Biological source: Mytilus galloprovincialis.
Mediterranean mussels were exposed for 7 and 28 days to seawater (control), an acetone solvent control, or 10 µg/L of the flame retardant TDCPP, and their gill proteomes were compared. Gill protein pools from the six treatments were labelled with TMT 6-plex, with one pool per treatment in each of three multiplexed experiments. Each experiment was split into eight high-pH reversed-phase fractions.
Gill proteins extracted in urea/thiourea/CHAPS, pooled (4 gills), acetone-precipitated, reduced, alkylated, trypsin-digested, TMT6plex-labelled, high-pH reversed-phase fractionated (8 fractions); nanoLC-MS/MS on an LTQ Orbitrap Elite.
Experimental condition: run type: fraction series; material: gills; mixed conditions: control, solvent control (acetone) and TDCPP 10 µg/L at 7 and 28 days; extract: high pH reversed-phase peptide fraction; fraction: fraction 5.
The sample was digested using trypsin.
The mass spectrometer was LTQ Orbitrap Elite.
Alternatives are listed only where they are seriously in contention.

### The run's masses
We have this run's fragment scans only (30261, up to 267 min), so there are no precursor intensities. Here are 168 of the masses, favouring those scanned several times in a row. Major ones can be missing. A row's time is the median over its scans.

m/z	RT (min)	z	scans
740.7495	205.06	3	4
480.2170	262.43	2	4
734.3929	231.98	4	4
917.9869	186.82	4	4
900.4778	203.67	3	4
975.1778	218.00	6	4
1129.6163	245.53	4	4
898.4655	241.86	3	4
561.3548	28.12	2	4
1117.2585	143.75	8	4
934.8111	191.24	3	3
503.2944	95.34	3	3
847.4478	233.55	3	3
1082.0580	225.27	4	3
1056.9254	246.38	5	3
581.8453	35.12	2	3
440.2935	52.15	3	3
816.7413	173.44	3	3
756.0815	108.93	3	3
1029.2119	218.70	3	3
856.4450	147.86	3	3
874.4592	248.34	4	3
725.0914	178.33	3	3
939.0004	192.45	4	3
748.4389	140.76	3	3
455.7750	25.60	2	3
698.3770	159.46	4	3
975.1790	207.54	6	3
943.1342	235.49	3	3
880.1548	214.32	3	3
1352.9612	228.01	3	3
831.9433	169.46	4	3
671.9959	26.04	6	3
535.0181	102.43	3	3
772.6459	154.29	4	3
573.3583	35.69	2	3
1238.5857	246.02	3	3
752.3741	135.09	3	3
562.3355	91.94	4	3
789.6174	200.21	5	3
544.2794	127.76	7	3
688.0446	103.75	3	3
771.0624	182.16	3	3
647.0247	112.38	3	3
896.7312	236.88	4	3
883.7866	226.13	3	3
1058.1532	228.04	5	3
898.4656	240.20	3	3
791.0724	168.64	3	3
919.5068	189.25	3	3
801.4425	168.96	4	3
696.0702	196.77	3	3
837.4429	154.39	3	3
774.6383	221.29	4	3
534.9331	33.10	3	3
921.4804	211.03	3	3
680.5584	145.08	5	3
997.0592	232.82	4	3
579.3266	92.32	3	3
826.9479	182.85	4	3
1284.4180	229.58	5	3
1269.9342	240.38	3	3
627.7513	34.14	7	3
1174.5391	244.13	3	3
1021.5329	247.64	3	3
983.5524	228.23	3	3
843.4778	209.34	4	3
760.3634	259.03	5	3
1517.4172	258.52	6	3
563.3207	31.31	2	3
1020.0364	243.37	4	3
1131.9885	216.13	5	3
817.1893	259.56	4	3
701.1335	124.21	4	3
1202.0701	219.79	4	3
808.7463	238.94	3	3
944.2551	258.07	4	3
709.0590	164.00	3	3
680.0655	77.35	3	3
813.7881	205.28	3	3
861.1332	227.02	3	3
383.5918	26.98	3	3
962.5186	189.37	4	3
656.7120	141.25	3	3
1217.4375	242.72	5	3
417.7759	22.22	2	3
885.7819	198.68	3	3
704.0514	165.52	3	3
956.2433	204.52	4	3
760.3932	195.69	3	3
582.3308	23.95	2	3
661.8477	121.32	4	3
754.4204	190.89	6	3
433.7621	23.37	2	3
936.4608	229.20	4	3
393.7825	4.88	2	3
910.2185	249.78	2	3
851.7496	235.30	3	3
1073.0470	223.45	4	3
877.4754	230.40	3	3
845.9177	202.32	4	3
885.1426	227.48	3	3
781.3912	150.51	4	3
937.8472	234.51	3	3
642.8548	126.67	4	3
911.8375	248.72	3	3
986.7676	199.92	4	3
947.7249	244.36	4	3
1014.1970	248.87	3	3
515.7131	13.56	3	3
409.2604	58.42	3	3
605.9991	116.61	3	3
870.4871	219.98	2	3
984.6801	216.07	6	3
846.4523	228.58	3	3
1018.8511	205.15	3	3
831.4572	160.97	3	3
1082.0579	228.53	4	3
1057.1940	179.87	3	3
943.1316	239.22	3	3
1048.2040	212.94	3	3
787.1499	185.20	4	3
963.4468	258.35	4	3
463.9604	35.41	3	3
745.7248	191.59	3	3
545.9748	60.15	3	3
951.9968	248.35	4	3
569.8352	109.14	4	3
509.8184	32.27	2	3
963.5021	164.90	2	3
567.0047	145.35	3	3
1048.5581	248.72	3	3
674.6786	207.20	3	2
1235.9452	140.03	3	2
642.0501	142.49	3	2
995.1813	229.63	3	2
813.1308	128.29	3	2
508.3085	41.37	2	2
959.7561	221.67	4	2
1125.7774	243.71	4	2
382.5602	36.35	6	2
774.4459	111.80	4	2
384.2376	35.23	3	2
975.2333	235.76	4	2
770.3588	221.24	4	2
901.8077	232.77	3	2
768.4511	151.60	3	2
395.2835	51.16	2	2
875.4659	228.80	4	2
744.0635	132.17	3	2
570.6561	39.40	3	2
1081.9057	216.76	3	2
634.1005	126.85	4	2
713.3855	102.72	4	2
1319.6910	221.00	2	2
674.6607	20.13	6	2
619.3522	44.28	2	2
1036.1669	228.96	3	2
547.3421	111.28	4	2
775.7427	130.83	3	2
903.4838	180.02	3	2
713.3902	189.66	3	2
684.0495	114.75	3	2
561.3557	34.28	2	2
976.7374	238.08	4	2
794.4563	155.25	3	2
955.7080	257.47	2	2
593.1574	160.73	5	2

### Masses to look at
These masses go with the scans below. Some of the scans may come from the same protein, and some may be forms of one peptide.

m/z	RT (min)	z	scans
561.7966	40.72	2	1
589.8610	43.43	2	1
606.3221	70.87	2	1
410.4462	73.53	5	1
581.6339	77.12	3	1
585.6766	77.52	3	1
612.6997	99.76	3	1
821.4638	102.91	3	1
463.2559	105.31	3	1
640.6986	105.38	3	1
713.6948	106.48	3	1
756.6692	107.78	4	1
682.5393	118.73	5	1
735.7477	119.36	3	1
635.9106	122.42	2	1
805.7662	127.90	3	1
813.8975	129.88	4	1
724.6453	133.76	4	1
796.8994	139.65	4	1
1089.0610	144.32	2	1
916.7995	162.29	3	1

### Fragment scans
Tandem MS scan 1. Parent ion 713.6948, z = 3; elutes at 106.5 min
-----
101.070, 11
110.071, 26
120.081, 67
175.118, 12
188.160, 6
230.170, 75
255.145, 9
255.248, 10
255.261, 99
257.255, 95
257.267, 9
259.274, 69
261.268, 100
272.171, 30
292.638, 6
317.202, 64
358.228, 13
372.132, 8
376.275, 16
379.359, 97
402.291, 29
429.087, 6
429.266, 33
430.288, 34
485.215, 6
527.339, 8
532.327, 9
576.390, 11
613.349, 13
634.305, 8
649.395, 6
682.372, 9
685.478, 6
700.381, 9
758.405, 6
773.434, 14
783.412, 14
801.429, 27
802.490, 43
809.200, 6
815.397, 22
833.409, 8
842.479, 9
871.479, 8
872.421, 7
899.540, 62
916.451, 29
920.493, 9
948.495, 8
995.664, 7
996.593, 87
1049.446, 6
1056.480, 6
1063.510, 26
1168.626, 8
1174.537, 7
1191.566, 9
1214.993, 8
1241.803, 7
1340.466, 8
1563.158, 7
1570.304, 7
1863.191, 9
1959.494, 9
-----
Candidate: [+229.1629]-QAPSSTFQFTTGQQEPR
How sure: 0.99
Source protein: Novel STAND NTPase 3 domain-containing protein (MGAL_10B011578, A0A8B6DXU5)
Fragment assignments:
ion	m/z
imm Q	101.070
imm F	120.081
y1	175.118
cleaved tag	230.170
y2-NH3	255.145
y2	272.171
b1	358.228
b2	429.266
b4	613.349
b5-H2O	682.372
b5	700.381
a6	773.434
b6-H2O	783.412
b6	801.429
y7	815.397
y8	916.451
b7	948.495
y9	1063.510
y10-NH3	1174.537
y10	1191.566
Likely also present: [+229.1629]-SIPPPESLK[+229.1629], 2+, precursor 713.44. Ions: y1 376.275, b2 430.288, b3 527.339, y3 576.390, y5 802.490, y6 899.540, y7 996.593

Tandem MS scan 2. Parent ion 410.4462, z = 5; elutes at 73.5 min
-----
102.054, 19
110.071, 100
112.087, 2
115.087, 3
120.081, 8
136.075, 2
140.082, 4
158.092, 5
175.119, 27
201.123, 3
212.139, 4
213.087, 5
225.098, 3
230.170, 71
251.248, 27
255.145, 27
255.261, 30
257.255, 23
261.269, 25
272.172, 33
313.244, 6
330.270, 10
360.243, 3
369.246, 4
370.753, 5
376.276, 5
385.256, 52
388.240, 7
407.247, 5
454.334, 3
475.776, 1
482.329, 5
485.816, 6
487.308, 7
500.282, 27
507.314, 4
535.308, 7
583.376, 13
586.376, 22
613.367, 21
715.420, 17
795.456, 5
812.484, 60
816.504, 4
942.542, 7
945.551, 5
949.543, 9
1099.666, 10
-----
Candidate: [+229.1629]-RITPDHEK[+229.1629]LDIPR
How sure: 0.99
Source protein: Hemicentin (MGAL_10B052986, A0A8B6GHQ6)
Fragment assignments:
ion	m/z
imm E	102.054
imm H	110.071
imm R-NH3	112.087
y1-NH3	158.092
y1	175.119
internal PD	213.087
cleaved tag	230.170
y2-NH3	255.145
y2	272.172
y3	385.256
b2-NH3	482.329
y6++	485.816
internal EK[+229.1629]	487.308
y4	500.282
b3-NH3	583.376
internal K[+229.1629]LD	586.376
y5	613.367
internal EK[+229.1629]LD	715.420
b5-NH3	795.456
b5	812.484
b6	949.543
y7	1099.666

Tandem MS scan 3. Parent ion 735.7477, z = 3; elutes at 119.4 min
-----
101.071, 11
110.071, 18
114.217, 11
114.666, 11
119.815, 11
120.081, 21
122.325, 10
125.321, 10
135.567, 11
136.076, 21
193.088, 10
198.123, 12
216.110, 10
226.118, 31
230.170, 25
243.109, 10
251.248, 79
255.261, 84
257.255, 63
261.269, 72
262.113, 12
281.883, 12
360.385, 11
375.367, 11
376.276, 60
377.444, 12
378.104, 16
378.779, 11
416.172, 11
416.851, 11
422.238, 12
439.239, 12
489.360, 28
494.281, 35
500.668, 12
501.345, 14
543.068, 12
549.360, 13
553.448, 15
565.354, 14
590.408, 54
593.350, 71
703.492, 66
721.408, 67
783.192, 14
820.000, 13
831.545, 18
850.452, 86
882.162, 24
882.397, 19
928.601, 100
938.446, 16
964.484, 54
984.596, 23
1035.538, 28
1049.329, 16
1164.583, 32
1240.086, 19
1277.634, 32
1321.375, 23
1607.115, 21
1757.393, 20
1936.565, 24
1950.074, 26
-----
Candidate: [+229.1629]-YTVQENAQNPQLTIK[+229.1629]
How sure: 0.99
Source protein: Hemicentin (MGAL_10B052986, A0A8B6GHQ6)
Fragment assignments:
ion	m/z
imm Q	101.071
imm Y	136.076
internal PQ-CO	198.123
internal PQ	226.118
cleaved tag	230.170
internal QN	243.109
y1	376.276
y2	489.360
b2	494.281
a3	565.354
y3	590.408
b3	593.350
y4	703.492
b4	721.408
y5	831.545
b5	850.452
y6	928.601
b7	1035.538
b9	1277.634

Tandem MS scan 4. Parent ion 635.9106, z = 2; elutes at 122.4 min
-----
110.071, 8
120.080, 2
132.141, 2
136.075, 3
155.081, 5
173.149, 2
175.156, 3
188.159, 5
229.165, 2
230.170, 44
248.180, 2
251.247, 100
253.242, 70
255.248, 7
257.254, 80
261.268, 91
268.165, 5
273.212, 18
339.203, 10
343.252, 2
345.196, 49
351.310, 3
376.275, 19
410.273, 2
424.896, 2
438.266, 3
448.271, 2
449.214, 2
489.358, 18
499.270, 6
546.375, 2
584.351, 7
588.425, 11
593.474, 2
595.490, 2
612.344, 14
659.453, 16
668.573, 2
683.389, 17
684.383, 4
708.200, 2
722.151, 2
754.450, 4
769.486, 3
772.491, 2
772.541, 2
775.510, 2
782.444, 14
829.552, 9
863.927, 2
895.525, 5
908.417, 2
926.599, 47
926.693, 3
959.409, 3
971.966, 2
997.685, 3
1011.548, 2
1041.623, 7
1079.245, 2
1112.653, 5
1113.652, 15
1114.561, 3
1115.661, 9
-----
Candidate: [+229.1629]-DPGLAVLK[+229.1629]
How sure: 0.99
Source protein: Translation initiation factor 4G (MGAL_10B057289, A0A8B6CJK6)
Fragment assignments:
ion	m/z
cleaved tag	230.170
b1	345.196
y1	376.275
y2	489.358
b3	499.270
y3	588.425
b4	612.344
y4	659.453
b5	683.389
y5	772.541

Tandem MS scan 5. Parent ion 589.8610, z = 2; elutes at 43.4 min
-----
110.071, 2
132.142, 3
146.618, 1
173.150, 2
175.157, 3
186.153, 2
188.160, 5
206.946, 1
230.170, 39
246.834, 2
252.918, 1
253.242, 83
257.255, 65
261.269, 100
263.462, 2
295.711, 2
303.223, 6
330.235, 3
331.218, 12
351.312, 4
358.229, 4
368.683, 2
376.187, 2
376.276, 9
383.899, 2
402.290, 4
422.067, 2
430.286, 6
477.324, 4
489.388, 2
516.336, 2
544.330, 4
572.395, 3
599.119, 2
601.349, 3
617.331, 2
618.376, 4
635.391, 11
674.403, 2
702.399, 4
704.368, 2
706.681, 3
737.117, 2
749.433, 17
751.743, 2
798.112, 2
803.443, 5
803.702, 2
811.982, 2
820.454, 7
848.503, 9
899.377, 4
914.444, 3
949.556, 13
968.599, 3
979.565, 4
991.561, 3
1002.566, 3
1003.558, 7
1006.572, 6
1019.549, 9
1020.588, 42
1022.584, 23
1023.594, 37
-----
Candidate: [+229.1629]-TVNGTTK[+229.1629]
How sure: 0.99
Source protein: Uncharacterized protein (MGAL_10B077567, A0A8B6HIW0)
Fragment assignments:
ion	m/z
cleaved tag	230.170
a1	303.223
b1	331.218
y1	376.276
a2	402.290
b2	430.286
y2	477.324
a3	516.336
b3	544.330
b4	601.349
y4	635.391
a5	674.403
b5	702.399
y5	749.433
b6	803.443
y6	848.503

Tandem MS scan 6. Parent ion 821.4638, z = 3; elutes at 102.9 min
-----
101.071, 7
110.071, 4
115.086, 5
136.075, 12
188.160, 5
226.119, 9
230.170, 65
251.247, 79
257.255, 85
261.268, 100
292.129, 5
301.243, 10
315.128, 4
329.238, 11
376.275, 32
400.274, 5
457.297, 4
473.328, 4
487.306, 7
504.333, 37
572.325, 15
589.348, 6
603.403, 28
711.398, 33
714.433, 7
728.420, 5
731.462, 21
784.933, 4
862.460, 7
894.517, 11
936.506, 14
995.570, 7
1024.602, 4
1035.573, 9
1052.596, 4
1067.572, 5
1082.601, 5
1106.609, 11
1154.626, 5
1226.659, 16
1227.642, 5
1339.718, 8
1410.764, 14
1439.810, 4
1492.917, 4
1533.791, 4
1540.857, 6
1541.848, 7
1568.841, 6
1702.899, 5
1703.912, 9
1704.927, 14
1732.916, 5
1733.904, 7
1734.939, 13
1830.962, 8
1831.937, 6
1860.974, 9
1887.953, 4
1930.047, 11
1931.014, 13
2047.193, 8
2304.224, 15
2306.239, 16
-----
Candidate: [+229.1629]-VAGDRPQVAIGSSTYQVQK[+229.1629]
How sure: 0.99
Source protein: Hemicentin (MGAL_10B052986, A0A8B6GHQ6)
Fragment assignments:
ion	m/z
imm Q	101.071
imm Y	136.075
cleaved tag	230.170
a1	301.243
b1	329.238
y1	376.275
b2	400.274
b3	457.297
y2-NH3	487.306
y2	504.333
b4	572.325
y3	603.403
b5-NH3	711.398
y4-NH3	714.433
b5	728.420
y4	731.462
b14++	784.933
y5	894.517
b7-NH3	936.506
y6	995.570
a8	1024.602
b8-NH3	1035.573
b8	1052.596
y18++	1067.572
y7	1082.601
b9-NH3	1106.609
y9	1226.659
y10	1339.718
y11	1410.764
a14	1540.857
a14 13C	1541.848
b14	1568.841
y14	1734.939

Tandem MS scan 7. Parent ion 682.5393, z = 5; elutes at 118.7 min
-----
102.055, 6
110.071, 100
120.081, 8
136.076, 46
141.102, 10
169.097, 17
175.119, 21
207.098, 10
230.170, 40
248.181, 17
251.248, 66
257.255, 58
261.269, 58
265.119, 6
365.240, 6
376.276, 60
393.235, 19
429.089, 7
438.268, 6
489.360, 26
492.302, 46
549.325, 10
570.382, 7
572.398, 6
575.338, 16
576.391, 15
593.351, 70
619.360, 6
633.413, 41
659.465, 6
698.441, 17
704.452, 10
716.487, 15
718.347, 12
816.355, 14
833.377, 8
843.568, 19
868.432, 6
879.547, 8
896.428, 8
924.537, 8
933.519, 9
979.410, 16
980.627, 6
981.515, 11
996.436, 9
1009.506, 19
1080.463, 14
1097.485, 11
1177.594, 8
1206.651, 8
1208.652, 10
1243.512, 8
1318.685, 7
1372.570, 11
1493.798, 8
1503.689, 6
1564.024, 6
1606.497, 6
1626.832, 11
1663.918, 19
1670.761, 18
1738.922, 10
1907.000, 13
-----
Candidate: [+229.1629]-YVTHSAASRPYYLPAIEYTYDEEERR
How sure: 0.90
Source protein: Hemicentin (MGAL_10B052986, A0A8B6GHQ6)
Fragment assignments:
ion	m/z
imm E	102.055
imm H	110.071
imm Y	136.076
y1	175.119
cleaved tag	230.170
a1	365.240
b1	393.235
b2	492.302
b3-H2O	575.338
b3	593.351
y5	718.347
y6-NH3	816.355
y6	833.377
y7-NH3	979.410
y7	996.436
y8-NH3	1080.463
y8	1097.485
y9-NH3	1243.512
y10-NH3	1372.570
y13	1670.761
b13	1738.922
b15	1907.000

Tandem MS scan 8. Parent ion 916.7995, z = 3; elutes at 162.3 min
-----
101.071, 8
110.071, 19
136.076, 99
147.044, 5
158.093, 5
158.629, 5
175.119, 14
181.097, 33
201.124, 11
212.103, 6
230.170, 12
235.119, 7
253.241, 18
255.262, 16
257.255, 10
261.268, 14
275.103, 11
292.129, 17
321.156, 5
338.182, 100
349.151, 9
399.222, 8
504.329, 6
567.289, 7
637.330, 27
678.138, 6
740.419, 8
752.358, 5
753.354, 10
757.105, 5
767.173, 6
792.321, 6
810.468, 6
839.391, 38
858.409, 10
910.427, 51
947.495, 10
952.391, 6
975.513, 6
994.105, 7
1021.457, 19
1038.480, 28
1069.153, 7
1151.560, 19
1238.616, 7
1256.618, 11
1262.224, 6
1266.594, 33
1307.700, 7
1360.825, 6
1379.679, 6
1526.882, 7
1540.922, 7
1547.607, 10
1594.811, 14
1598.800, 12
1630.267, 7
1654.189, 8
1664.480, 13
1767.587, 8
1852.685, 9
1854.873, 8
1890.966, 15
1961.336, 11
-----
Candidate: YQGATVTHPSLTILDLQASDIADYR
How sure: 0.99
Source protein: Hemicentin (MGAL_10B052986, A0A8B6GHQ6)
Fragment assignments:
ion	m/z
imm Q	101.071
imm H	110.071
imm Y	136.076
y1-NH3	158.093
y1	175.119
internal TV	201.124
internal HP	235.119
b2-NH3	275.103
b2	292.129
a3	321.156
y2	338.182
b3	349.151
internal PSLT	399.222
y5	637.330
y6	752.358
y7	839.391
b8	858.409
y8	910.427
y9-NH3	1021.457
y9	1038.480
y10	1151.560
b12-H2O	1238.616
b12	1256.618
y11	1266.594
y12	1379.679
y17	1890.966

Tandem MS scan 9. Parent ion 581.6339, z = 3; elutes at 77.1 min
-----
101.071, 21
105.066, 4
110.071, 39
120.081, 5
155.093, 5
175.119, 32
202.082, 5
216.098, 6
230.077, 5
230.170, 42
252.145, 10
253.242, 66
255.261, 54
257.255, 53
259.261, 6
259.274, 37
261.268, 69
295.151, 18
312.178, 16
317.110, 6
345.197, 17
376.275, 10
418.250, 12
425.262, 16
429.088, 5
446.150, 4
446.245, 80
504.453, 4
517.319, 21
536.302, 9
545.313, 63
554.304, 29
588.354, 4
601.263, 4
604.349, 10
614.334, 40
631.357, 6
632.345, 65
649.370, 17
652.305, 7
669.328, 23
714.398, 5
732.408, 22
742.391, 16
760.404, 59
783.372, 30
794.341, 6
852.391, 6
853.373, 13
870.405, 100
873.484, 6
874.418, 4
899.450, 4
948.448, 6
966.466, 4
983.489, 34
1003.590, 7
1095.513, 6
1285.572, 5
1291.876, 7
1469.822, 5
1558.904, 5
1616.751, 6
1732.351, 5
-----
Candidate: [+229.1629]-DTVSQLSNDEIHR
How sure: 0.99
Source protein: Uncharacterized protein (MGAL_10B086824, A0A8B6F9D5)
Fragment assignments:
ion	m/z
imm Q	101.071
imm H	110.071
y1	175.119
internal SN	202.082
internal SQ	216.098
internal ND	230.077
cleaved tag	230.170
y2-NH3	295.151
y2	312.178
internal SND	317.110
b1	345.197
a2	418.250
y3	425.262
internal SNDE	446.150
b2	446.245
a3	517.319
b3	545.313
y4	554.304
a4	604.349
b4-H2O	614.334
b4	632.345
y5-NH3	652.305
y5	669.328
a5	732.408
b5-H2O	742.391
b5	760.404
y6	783.372
y7-H2O	852.391
y7-NH3	853.373
y7	870.405
b6	873.484
y8-NH3	966.466
y8	983.489

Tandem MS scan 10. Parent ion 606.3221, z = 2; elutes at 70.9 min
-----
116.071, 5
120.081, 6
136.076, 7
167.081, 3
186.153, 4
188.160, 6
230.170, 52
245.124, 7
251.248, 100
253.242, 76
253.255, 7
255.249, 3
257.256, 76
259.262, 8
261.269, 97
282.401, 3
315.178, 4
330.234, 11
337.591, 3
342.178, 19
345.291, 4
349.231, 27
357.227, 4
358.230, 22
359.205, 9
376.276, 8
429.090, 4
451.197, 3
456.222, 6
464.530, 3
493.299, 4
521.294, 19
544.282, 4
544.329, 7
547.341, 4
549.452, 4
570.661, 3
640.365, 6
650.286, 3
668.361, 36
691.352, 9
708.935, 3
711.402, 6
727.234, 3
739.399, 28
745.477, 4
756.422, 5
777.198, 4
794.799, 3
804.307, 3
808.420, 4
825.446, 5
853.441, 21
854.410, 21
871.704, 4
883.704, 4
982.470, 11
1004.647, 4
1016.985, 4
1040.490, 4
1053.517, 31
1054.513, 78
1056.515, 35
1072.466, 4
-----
Candidate: [+229.1629]-QYFANPSR
How sure: 0.98
Source protein: Novel STAND NTPase 3 domain-containing protein (MGAL_10B011578, A0A8B6DXU5)
Fragment assignments:
ion	m/z
imm F	120.081
imm Y	136.076
cleaved tag	230.170
y2-NH3	245.124
a1	330.234
y3-NH3	342.178
b1	358.230
y3	359.205
y4-NH3	456.222
a2	493.299
b2	521.294
y5	544.282
a3	640.365
b3	668.361
y6	691.352
a4	711.402
b4	739.399
a5	825.446
b5	853.441
y7	854.410

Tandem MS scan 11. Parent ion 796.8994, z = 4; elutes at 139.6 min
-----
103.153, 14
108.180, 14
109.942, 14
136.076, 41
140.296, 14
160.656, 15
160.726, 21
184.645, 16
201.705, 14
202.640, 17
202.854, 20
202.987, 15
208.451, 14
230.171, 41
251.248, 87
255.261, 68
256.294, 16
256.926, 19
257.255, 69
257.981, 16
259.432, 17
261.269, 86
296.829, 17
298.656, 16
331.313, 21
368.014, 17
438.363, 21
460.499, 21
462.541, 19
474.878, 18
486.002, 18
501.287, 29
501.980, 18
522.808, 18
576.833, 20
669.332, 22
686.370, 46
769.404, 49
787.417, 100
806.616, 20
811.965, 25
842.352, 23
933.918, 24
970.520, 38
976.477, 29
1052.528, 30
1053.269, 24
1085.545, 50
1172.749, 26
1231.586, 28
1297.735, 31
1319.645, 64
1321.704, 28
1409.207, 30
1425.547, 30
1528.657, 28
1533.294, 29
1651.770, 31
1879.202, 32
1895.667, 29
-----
Candidate: [+229.1629]-VGDGQTYTVQNSVWTPHDGLYTC[+57.0215]K[+229.1629]
How sure: 0.90
Source protein: Hemicentin (MGAL_10B052986, A0A8B6GHQ6)
Fragment assignments:
ion	m/z
imm Y	136.076
cleaved tag	230.171
b3	501.287
b5-NH3	669.332
b5	686.370
b6-H2O	769.404
b6	787.417
y6	970.520
y7	1085.545
y9	1319.645

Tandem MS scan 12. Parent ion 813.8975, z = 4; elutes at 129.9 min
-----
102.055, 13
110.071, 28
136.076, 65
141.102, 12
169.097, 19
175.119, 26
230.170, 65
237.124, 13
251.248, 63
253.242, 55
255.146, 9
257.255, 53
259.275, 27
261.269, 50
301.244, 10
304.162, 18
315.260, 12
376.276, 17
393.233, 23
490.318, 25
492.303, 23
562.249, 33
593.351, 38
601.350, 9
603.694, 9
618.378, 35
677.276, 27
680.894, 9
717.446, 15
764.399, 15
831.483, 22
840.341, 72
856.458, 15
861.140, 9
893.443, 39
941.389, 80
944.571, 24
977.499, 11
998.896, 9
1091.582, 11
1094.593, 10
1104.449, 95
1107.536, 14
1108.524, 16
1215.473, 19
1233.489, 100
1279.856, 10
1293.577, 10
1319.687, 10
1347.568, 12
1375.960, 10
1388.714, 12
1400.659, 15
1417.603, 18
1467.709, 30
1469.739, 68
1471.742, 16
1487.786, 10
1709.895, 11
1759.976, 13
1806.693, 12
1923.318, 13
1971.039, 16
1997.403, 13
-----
Relative to scan 7, this peptide measures about 156.10 Da lighter. Recurring here: that scan's b1, b2, b3 and y1. Moved by the same mass: scan 7's y5 to 562.249 (y4 here), y6 to 677.276 (y5 here), y7 to 840.341 (y6 here), y8 to 941.389 (y7 here).
Candidate: [+229.1629]-YVTHSAASRPYYLPAIEYTYDEEER
How sure: 0.99
Source protein: Hemicentin (MGAL_10B052986, A0A8B6GHQ6)
Fragment assignments:
ion	m/z
imm E	102.055
imm H	110.071
imm Y	136.076
internal PA-CO	141.102
internal PA	169.097
y1	175.119
cleaved tag	230.170
y2	304.162
b1	393.233
b2	492.303
y4	562.249
b3	593.351
y5	677.276
y6	840.341
y7	941.389
y8	1104.449
y9-H2O	1215.473
y9	1233.489
y11	1417.603

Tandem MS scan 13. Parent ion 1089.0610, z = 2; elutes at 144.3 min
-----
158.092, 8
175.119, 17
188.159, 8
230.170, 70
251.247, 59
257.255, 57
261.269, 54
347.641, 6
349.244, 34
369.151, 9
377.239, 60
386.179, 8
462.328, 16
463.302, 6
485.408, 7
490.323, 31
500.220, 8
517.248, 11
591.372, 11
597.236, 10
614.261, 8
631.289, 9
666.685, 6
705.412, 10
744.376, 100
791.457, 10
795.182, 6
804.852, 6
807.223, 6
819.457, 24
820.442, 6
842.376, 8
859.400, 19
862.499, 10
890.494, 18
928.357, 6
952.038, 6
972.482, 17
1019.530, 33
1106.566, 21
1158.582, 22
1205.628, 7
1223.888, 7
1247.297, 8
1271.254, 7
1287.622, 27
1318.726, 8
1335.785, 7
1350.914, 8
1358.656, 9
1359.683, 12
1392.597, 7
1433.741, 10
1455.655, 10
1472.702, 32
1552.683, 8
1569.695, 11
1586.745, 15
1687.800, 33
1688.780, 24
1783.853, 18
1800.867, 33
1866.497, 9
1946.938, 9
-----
Candidate: [+229.1629]-FITNNAESVIDINNNNR
How sure: 0.99
Source protein: Hemicentin (MGAL_10B052986, A0A8B6GHQ6)
Fragment assignments:
ion	m/z
y1-NH3	158.092
y1	175.119
cleaved tag	230.170
a1	349.244
b1	377.239
y3-NH3	386.179
a2	462.328
b2	490.323
y4-NH3	500.220
y4	517.248
b3	591.372
y5-NH3	614.261
y5	631.289
b4	705.412
y6	744.376
a5	791.457
b5	819.457
y7-NH3	842.376
y7	859.400
a6	862.499
b6	890.494
y8	972.482
b7	1019.530
b8	1106.566
y10	1158.582
b9	1205.628
y11	1287.622
b10	1318.726
y12	1358.656
b11	1433.741
y13-NH3	1455.655
y13	1472.702
y14	1586.745
y15	1687.800
y16-NH3	1783.853
y16	1800.867

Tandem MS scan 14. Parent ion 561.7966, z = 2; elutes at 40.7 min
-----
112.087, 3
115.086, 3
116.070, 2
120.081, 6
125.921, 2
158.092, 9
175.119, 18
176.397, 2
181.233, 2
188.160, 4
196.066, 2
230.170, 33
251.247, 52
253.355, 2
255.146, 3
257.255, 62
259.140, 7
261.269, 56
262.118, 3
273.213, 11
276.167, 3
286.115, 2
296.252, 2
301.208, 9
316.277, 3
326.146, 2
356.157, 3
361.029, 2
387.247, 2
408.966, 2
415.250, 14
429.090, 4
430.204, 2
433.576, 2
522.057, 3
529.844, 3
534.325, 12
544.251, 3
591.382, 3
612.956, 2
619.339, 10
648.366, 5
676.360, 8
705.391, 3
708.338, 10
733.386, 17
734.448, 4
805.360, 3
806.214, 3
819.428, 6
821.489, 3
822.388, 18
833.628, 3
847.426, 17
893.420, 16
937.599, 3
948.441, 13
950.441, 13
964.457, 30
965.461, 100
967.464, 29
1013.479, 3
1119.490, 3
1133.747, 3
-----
Candidate: [+229.1629]-ANFGGGNTR
How sure: 0.99
Source protein: EGF-like domain-containing protein (MGAL_10B091762, A0A8B6FPC9)
Fragment assignments:
ion	m/z
imm R-NH3	112.087
imm F	120.081
y1-NH3	158.092
y1	175.119
cleaved tag	230.170
y2-NH3	259.140
internal FGG	262.118
a1	273.213
y2	276.167
internal GGGN	286.115
b1	301.208
b2	415.250
y4-NH3	430.204
a3	534.325
y6-NH3	544.251
b4	619.339
a5	648.366
b5	676.360
a6	705.391
y7	708.338
b6	733.386
y8-NH3	805.360
a7	819.428
y8	822.388
b7	847.426

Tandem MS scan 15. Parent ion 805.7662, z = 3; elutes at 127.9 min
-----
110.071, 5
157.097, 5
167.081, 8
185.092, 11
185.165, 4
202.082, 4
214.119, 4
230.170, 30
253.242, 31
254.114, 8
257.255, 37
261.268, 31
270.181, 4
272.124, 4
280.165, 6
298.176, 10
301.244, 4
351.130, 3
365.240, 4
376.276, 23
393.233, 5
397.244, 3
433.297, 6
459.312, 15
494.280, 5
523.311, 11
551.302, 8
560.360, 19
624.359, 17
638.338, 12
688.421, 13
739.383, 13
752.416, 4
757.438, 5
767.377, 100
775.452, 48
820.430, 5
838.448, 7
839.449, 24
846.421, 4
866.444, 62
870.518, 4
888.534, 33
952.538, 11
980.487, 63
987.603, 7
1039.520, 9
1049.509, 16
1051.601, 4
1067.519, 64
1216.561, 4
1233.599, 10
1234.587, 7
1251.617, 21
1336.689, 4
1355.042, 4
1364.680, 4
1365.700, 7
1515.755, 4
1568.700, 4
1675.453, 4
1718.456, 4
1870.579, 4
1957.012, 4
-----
Candidate: [+229.1629]-YTGSEVNSPSLVISQTM[+15.9949]K[+229.1629]
How sure: 0.99
Source protein: Hemicentin (MGAL_10B052986, A0A8B6GHQ6)
Fragment assignments:
ion	m/z
internal SP-CO	157.097
internal SP-H2O	167.081
internal SP	185.092
internal NS	202.082
internal VN	214.119
cleaved tag	230.170
internal SPS-H2O	254.114
internal SPS	272.124
internal PSL-H2O	280.165
internal PSL	298.176
a1	365.240
y1	376.276
b1	393.233
internal PSLV	397.244
y2-CH4SO	459.312
b2	494.280
y2	523.311
b3	551.302
y3-CH4SO	560.360
y3	624.359
b4	638.338
y4-CH4SO	688.421
a5	739.383
y4	752.416
b5	767.377
y5-CH4SO	775.452
a6	838.448
y5	839.449
b6	866.444
y6-CH4SO	888.534
y6	952.538
b7	980.487
y7-CH4SO	987.603
a8	1039.520
b8-H2O	1049.509
y7	1051.601
b8	1067.519
b10-H2O	1233.599
b10-NH3	1234.587
a11	1336.689
b11	1364.680

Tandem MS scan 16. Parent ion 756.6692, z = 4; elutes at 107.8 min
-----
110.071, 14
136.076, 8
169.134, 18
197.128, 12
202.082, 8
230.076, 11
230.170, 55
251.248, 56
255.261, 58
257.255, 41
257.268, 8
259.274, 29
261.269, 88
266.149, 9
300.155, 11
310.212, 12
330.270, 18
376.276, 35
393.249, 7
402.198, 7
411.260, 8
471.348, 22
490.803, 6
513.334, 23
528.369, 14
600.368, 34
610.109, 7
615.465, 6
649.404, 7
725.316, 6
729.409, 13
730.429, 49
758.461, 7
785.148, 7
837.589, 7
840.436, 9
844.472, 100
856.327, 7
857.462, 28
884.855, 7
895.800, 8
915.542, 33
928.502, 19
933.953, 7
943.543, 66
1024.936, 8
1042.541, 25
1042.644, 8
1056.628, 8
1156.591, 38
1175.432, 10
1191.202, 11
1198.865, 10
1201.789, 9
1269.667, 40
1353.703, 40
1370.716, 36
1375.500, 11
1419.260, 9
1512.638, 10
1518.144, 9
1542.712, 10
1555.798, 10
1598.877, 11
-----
Candidate: K[+229.1629]LGSDNVISNSPVLTINNAQESHK[+229.1629]
How sure: 0.99
Source protein: Hemicentin (MGAL_10B052986, A0A8B6GHQ6)
Fragment assignments:
ion	m/z
imm H	110.071
internal PV-CO	169.134
internal PV	197.128
internal SN	202.082
internal DN	230.076
cleaved tag	230.170
internal PVL	310.212
a1	330.270
y1	376.276
internal ISNS	402.198
internal PVLT	411.260
b2	471.348
y2	513.334
b3	528.369
y3	600.368
y4	729.409
b5	730.429
y5-NH3	840.436
b6	844.472
y5	857.462
a7	915.542
y6	928.502
b7	943.543
y7	1042.541
b8	1056.628
y8	1156.591
y9	1269.667
y10-NH3	1353.703
y10	1370.716

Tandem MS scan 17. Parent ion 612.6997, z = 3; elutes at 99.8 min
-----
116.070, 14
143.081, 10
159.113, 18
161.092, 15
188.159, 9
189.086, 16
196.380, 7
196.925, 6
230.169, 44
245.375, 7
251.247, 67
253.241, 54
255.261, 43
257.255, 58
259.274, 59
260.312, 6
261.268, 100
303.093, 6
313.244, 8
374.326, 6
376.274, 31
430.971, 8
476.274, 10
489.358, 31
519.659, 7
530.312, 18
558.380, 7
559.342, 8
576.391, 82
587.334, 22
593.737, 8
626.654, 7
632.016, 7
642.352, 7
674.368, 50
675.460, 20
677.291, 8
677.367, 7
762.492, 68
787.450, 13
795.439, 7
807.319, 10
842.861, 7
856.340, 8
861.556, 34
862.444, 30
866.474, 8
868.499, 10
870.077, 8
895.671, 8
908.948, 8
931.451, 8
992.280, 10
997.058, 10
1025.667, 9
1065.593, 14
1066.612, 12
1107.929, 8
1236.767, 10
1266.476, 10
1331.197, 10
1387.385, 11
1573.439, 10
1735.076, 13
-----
Candidate: STSGGK[+229.1629]DIVSVSLK[+229.1629]
How sure: 0.99
Source protein: Uncharacterized protein (MGAL_10B077567, A0A8B6HIW0)
Fragment assignments:
ion	m/z
a2	161.092
b2	189.086
cleaved tag	230.169
y1	376.274
y2	489.358
internal GK[+229.1629]D	530.312
y3-H2O	558.380
internal SGGK[+229.1629]	559.342
y3	576.391
internal GGK[+229.1629]D	587.334
b12++	674.368
y4	675.460
y5	762.492
y6	861.556
b7	862.444

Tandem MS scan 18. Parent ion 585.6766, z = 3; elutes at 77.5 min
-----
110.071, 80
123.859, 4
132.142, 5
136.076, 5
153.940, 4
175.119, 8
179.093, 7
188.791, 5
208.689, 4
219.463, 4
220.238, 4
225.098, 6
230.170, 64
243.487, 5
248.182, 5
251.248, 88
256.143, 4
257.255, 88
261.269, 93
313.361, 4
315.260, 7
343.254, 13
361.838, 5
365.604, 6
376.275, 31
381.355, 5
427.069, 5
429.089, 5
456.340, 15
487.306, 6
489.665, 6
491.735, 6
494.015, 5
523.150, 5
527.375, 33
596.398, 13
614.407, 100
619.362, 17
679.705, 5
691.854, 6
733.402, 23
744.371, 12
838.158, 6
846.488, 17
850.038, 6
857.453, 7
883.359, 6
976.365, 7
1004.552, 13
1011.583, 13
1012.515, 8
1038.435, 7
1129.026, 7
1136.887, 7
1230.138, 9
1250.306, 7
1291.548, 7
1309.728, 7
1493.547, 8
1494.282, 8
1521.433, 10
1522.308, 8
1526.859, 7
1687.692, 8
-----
Candidate: [+229.1629]-LIASHSALNNEK[+229.1629]
How sure: 0.99
Source protein: Novel STAND NTPase 3 domain-containing protein (MGAL_10B011578, A0A8B6DXU5)
Fragment assignments:
ion	m/z
imm H	110.071
cleaved tag	230.170
a1	315.260
b1	343.254
y1	376.275
b2	456.340
y2-H2O	487.306
b3	527.375
b4-H2O	596.398
b4	614.407
y3	619.362
y4	733.402
y5	846.488
y7	1004.552

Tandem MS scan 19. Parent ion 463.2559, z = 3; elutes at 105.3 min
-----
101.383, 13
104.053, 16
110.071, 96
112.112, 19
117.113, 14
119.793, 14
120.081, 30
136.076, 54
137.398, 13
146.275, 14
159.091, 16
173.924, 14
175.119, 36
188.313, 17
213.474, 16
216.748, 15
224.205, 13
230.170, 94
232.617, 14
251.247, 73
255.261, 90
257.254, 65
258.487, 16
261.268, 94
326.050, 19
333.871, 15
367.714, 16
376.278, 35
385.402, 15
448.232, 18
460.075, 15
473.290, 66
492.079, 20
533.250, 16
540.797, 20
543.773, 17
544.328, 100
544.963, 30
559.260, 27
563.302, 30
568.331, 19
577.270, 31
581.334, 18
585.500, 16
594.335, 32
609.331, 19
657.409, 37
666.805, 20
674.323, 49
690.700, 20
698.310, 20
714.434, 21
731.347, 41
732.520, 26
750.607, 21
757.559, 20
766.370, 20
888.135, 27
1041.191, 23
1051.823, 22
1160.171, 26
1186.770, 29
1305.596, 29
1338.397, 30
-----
Candidate: [+229.1629]-AATAIGPESWR
How sure: 0.99
Source protein: Uncharacterized protein (MGAL_10B086824, A0A8B6F9D5)
Fragment assignments:
ion	m/z
imm W	159.091
y1	175.119
cleaved tag	230.170
y3	448.232
b3	473.290
b4	544.328
y4-H2O	559.260
y4	577.270
b5	657.409
y5	674.323
b6	714.434
y6	731.347

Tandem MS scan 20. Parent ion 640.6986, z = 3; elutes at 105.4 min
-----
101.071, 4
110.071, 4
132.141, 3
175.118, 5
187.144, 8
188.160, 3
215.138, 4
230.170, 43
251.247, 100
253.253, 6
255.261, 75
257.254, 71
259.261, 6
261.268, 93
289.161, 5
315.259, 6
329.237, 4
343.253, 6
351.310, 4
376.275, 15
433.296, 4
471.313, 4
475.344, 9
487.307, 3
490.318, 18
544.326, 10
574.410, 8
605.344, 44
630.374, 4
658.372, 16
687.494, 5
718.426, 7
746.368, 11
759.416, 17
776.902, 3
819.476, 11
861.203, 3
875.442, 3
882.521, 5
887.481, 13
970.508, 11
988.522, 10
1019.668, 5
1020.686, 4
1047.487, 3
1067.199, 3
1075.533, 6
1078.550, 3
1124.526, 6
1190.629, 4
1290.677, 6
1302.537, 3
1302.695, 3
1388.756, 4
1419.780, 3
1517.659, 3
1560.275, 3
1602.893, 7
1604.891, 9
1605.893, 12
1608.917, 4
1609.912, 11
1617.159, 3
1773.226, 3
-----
Candidate: [+229.1629]-VTGGNTQTITIN[+0.9840]GGK[+229.1629]
How sure: 0.99
Source protein: Hemicentin (MGAL_10B052986, A0A8B6GHQ6)
Fragment assignments:
ion	m/z
imm Q	101.071
cleaved tag	230.170
b1	329.237
y1	376.275
y2	433.296
b3	487.307
y3	490.318
b4	544.326
y4	605.344
a5	630.374
b5	658.372
y5	718.426
b6	759.416
y6	819.476
b7	887.481
b8-H2O	970.508
b8	988.522

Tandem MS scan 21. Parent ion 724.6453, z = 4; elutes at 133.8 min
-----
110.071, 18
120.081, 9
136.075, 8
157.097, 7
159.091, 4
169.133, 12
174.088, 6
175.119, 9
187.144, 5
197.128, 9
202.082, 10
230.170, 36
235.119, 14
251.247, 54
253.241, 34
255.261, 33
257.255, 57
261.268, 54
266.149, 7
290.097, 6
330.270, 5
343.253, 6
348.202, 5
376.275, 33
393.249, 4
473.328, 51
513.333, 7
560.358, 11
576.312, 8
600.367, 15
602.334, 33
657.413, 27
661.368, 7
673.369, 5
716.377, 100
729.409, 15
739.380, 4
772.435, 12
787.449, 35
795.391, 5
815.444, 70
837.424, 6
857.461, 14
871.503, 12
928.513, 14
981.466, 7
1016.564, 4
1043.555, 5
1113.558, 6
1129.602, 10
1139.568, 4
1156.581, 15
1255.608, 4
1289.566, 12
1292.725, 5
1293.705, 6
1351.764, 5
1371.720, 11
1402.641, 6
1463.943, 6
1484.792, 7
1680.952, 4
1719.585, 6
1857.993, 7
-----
Against scan 16, the neutral mass is about 128.10 Da lighter. The peaks in common include that scan's y1, y2, y3, y4, y5 and y8. Shifted by that mass: scan 16's b2 to 343.253 (b1 here), b5 to 602.334 (b4 here), b6 to 716.377 (b5 here), b7 to 815.444 (b6 here).
Candidate: [+229.1629]-LGSDNVISNSPVLTINNAQESHK[+229.1629]
How sure: 0.99
Source protein: Hemicentin (MGAL_10B052986, A0A8B6GHQ6)
Fragment assignments:
ion	m/z
imm H	110.071
cleaved tag	230.170
b1	343.253
y1	376.275
y2	513.333
y3	600.367
b4	602.334
b5	716.377
y4	729.409
a6	787.449
b6	815.444
y5	857.461
b9	1129.602
y8-NH3	1139.568
y8	1156.581

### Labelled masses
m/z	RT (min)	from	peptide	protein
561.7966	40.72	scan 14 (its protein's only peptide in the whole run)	[+229.1629]-ANFGGGNTR	EGF-like domain-containing protein (A0A8B6FPC9) (rests on one peptide)
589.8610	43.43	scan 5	[+229.1629]-TVNGTTK[+229.1629]	Uncharacterized protein (A0A8B6HIW0)
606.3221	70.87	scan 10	[+229.1629]-QYFANPSR	Novel STAND NTPase 3 domain-containing protein (A0A8B6DXU5)
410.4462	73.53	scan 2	[+229.1629]-RITPDHEK[+229.1629]LDIPR	Hemicentin (A0A8B6GHQ6)
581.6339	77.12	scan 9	[+229.1629]-DTVSQLSNDEIHR	Uncharacterized protein (A0A8B6F9D5)
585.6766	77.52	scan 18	[+229.1629]-LIASHSALNNEK[+229.1629]	Novel STAND NTPase 3 domain-containing protein (A0A8B6DXU5)
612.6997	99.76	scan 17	STSGGK[+229.1629]DIVSVSLK[+229.1629]	Uncharacterized protein (A0A8B6HIW0)
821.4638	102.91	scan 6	[+229.1629]-VAGDRPQVAIGSSTYQVQK[+229.1629]	Hemicentin (A0A8B6GHQ6)
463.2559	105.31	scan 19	[+229.1629]-AATAIGPESWR	Uncharacterized protein (A0A8B6F9D5)
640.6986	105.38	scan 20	[+229.1629]-VTGGNTQTITIN[+0.9840]GGK[+229.1629]	Hemicentin (A0A8B6GHQ6)
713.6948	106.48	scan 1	[+229.1629]-QAPSSTFQFTTGQQEPR	Novel STAND NTPase 3 domain-containing protein (A0A8B6DXU5)
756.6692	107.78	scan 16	K[+229.1629]LGSDNVISNSPVLTINNAQESHK[+229.1629]	Hemicentin (A0A8B6GHQ6)
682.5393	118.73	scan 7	[+229.1629]-YVTHSAASRPYYLPAIEYTYDEEERR	Hemicentin (A0A8B6GHQ6)
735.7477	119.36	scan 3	[+229.1629]-YTVQENAQNPQLTIK[+229.1629]	Hemicentin (A0A8B6GHQ6)
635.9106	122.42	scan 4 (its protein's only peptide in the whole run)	[+229.1629]-DPGLAVLK[+229.1629]	Translation initiation factor 4G (A0A8B6CJK6) (rests on one peptide)
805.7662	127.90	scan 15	[+229.1629]-YTGSEVNSPSLVISQTM[+15.9949]K[+229.1629]	Hemicentin (A0A8B6GHQ6)
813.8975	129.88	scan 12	[+229.1629]-YVTHSAASRPYYLPAIEYTYDEEER	Hemicentin (A0A8B6GHQ6)
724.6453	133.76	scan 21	[+229.1629]-LGSDNVISNSPVLTINNAQESHK[+229.1629]	Hemicentin (A0A8B6GHQ6)
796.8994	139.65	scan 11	[+229.1629]-VGDGQTYTVQNSVWTPHDGLYTC[+57.0215]K[+229.1629]	Hemicentin (A0A8B6GHQ6)
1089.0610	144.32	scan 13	[+229.1629]-FITNNAESVIDINNNNR	Hemicentin (A0A8B6GHQ6)
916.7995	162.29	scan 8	YQGATVTHPSLTILDLQASDIADYR	Hemicentin (A0A8B6GHQ6)

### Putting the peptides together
- Scans 1, 10 and 18: 3 peptides of Novel STAND NTPase 3 domain-containing protein (MGAL_10B011578, A0A8B6DXU5). These scans cover residues 56-72, 369-376 and 537-548 of its 962 residues.
- Scans 2, 3, 6, 7, 8, 11, 12, 13, 15, 16, 20 and 21: 12 peptides of Hemicentin (MGAL_10B052986, A0A8B6GHQ6). These scans cover residues 910-924, 2086-2104, 2950-2967, 3137-3151, 3438-3454, 3539-3562, 3640-3664, 3730-3753, 3919-3931 and 3987-4012 of its 4073 residues.
- Scans 5 and 17: 2 peptides of Uncharacterized protein (MGAL_10B077567, A0A8B6HIW0). These scans cover residues 509-522 and 529-535 of its 599 residues.
- Scans 9 and 19: 2 peptides of Uncharacterized protein (MGAL_10B086824, A0A8B6F9D5). These scans cover residues 6-16 and 51-63 of its 159 residues.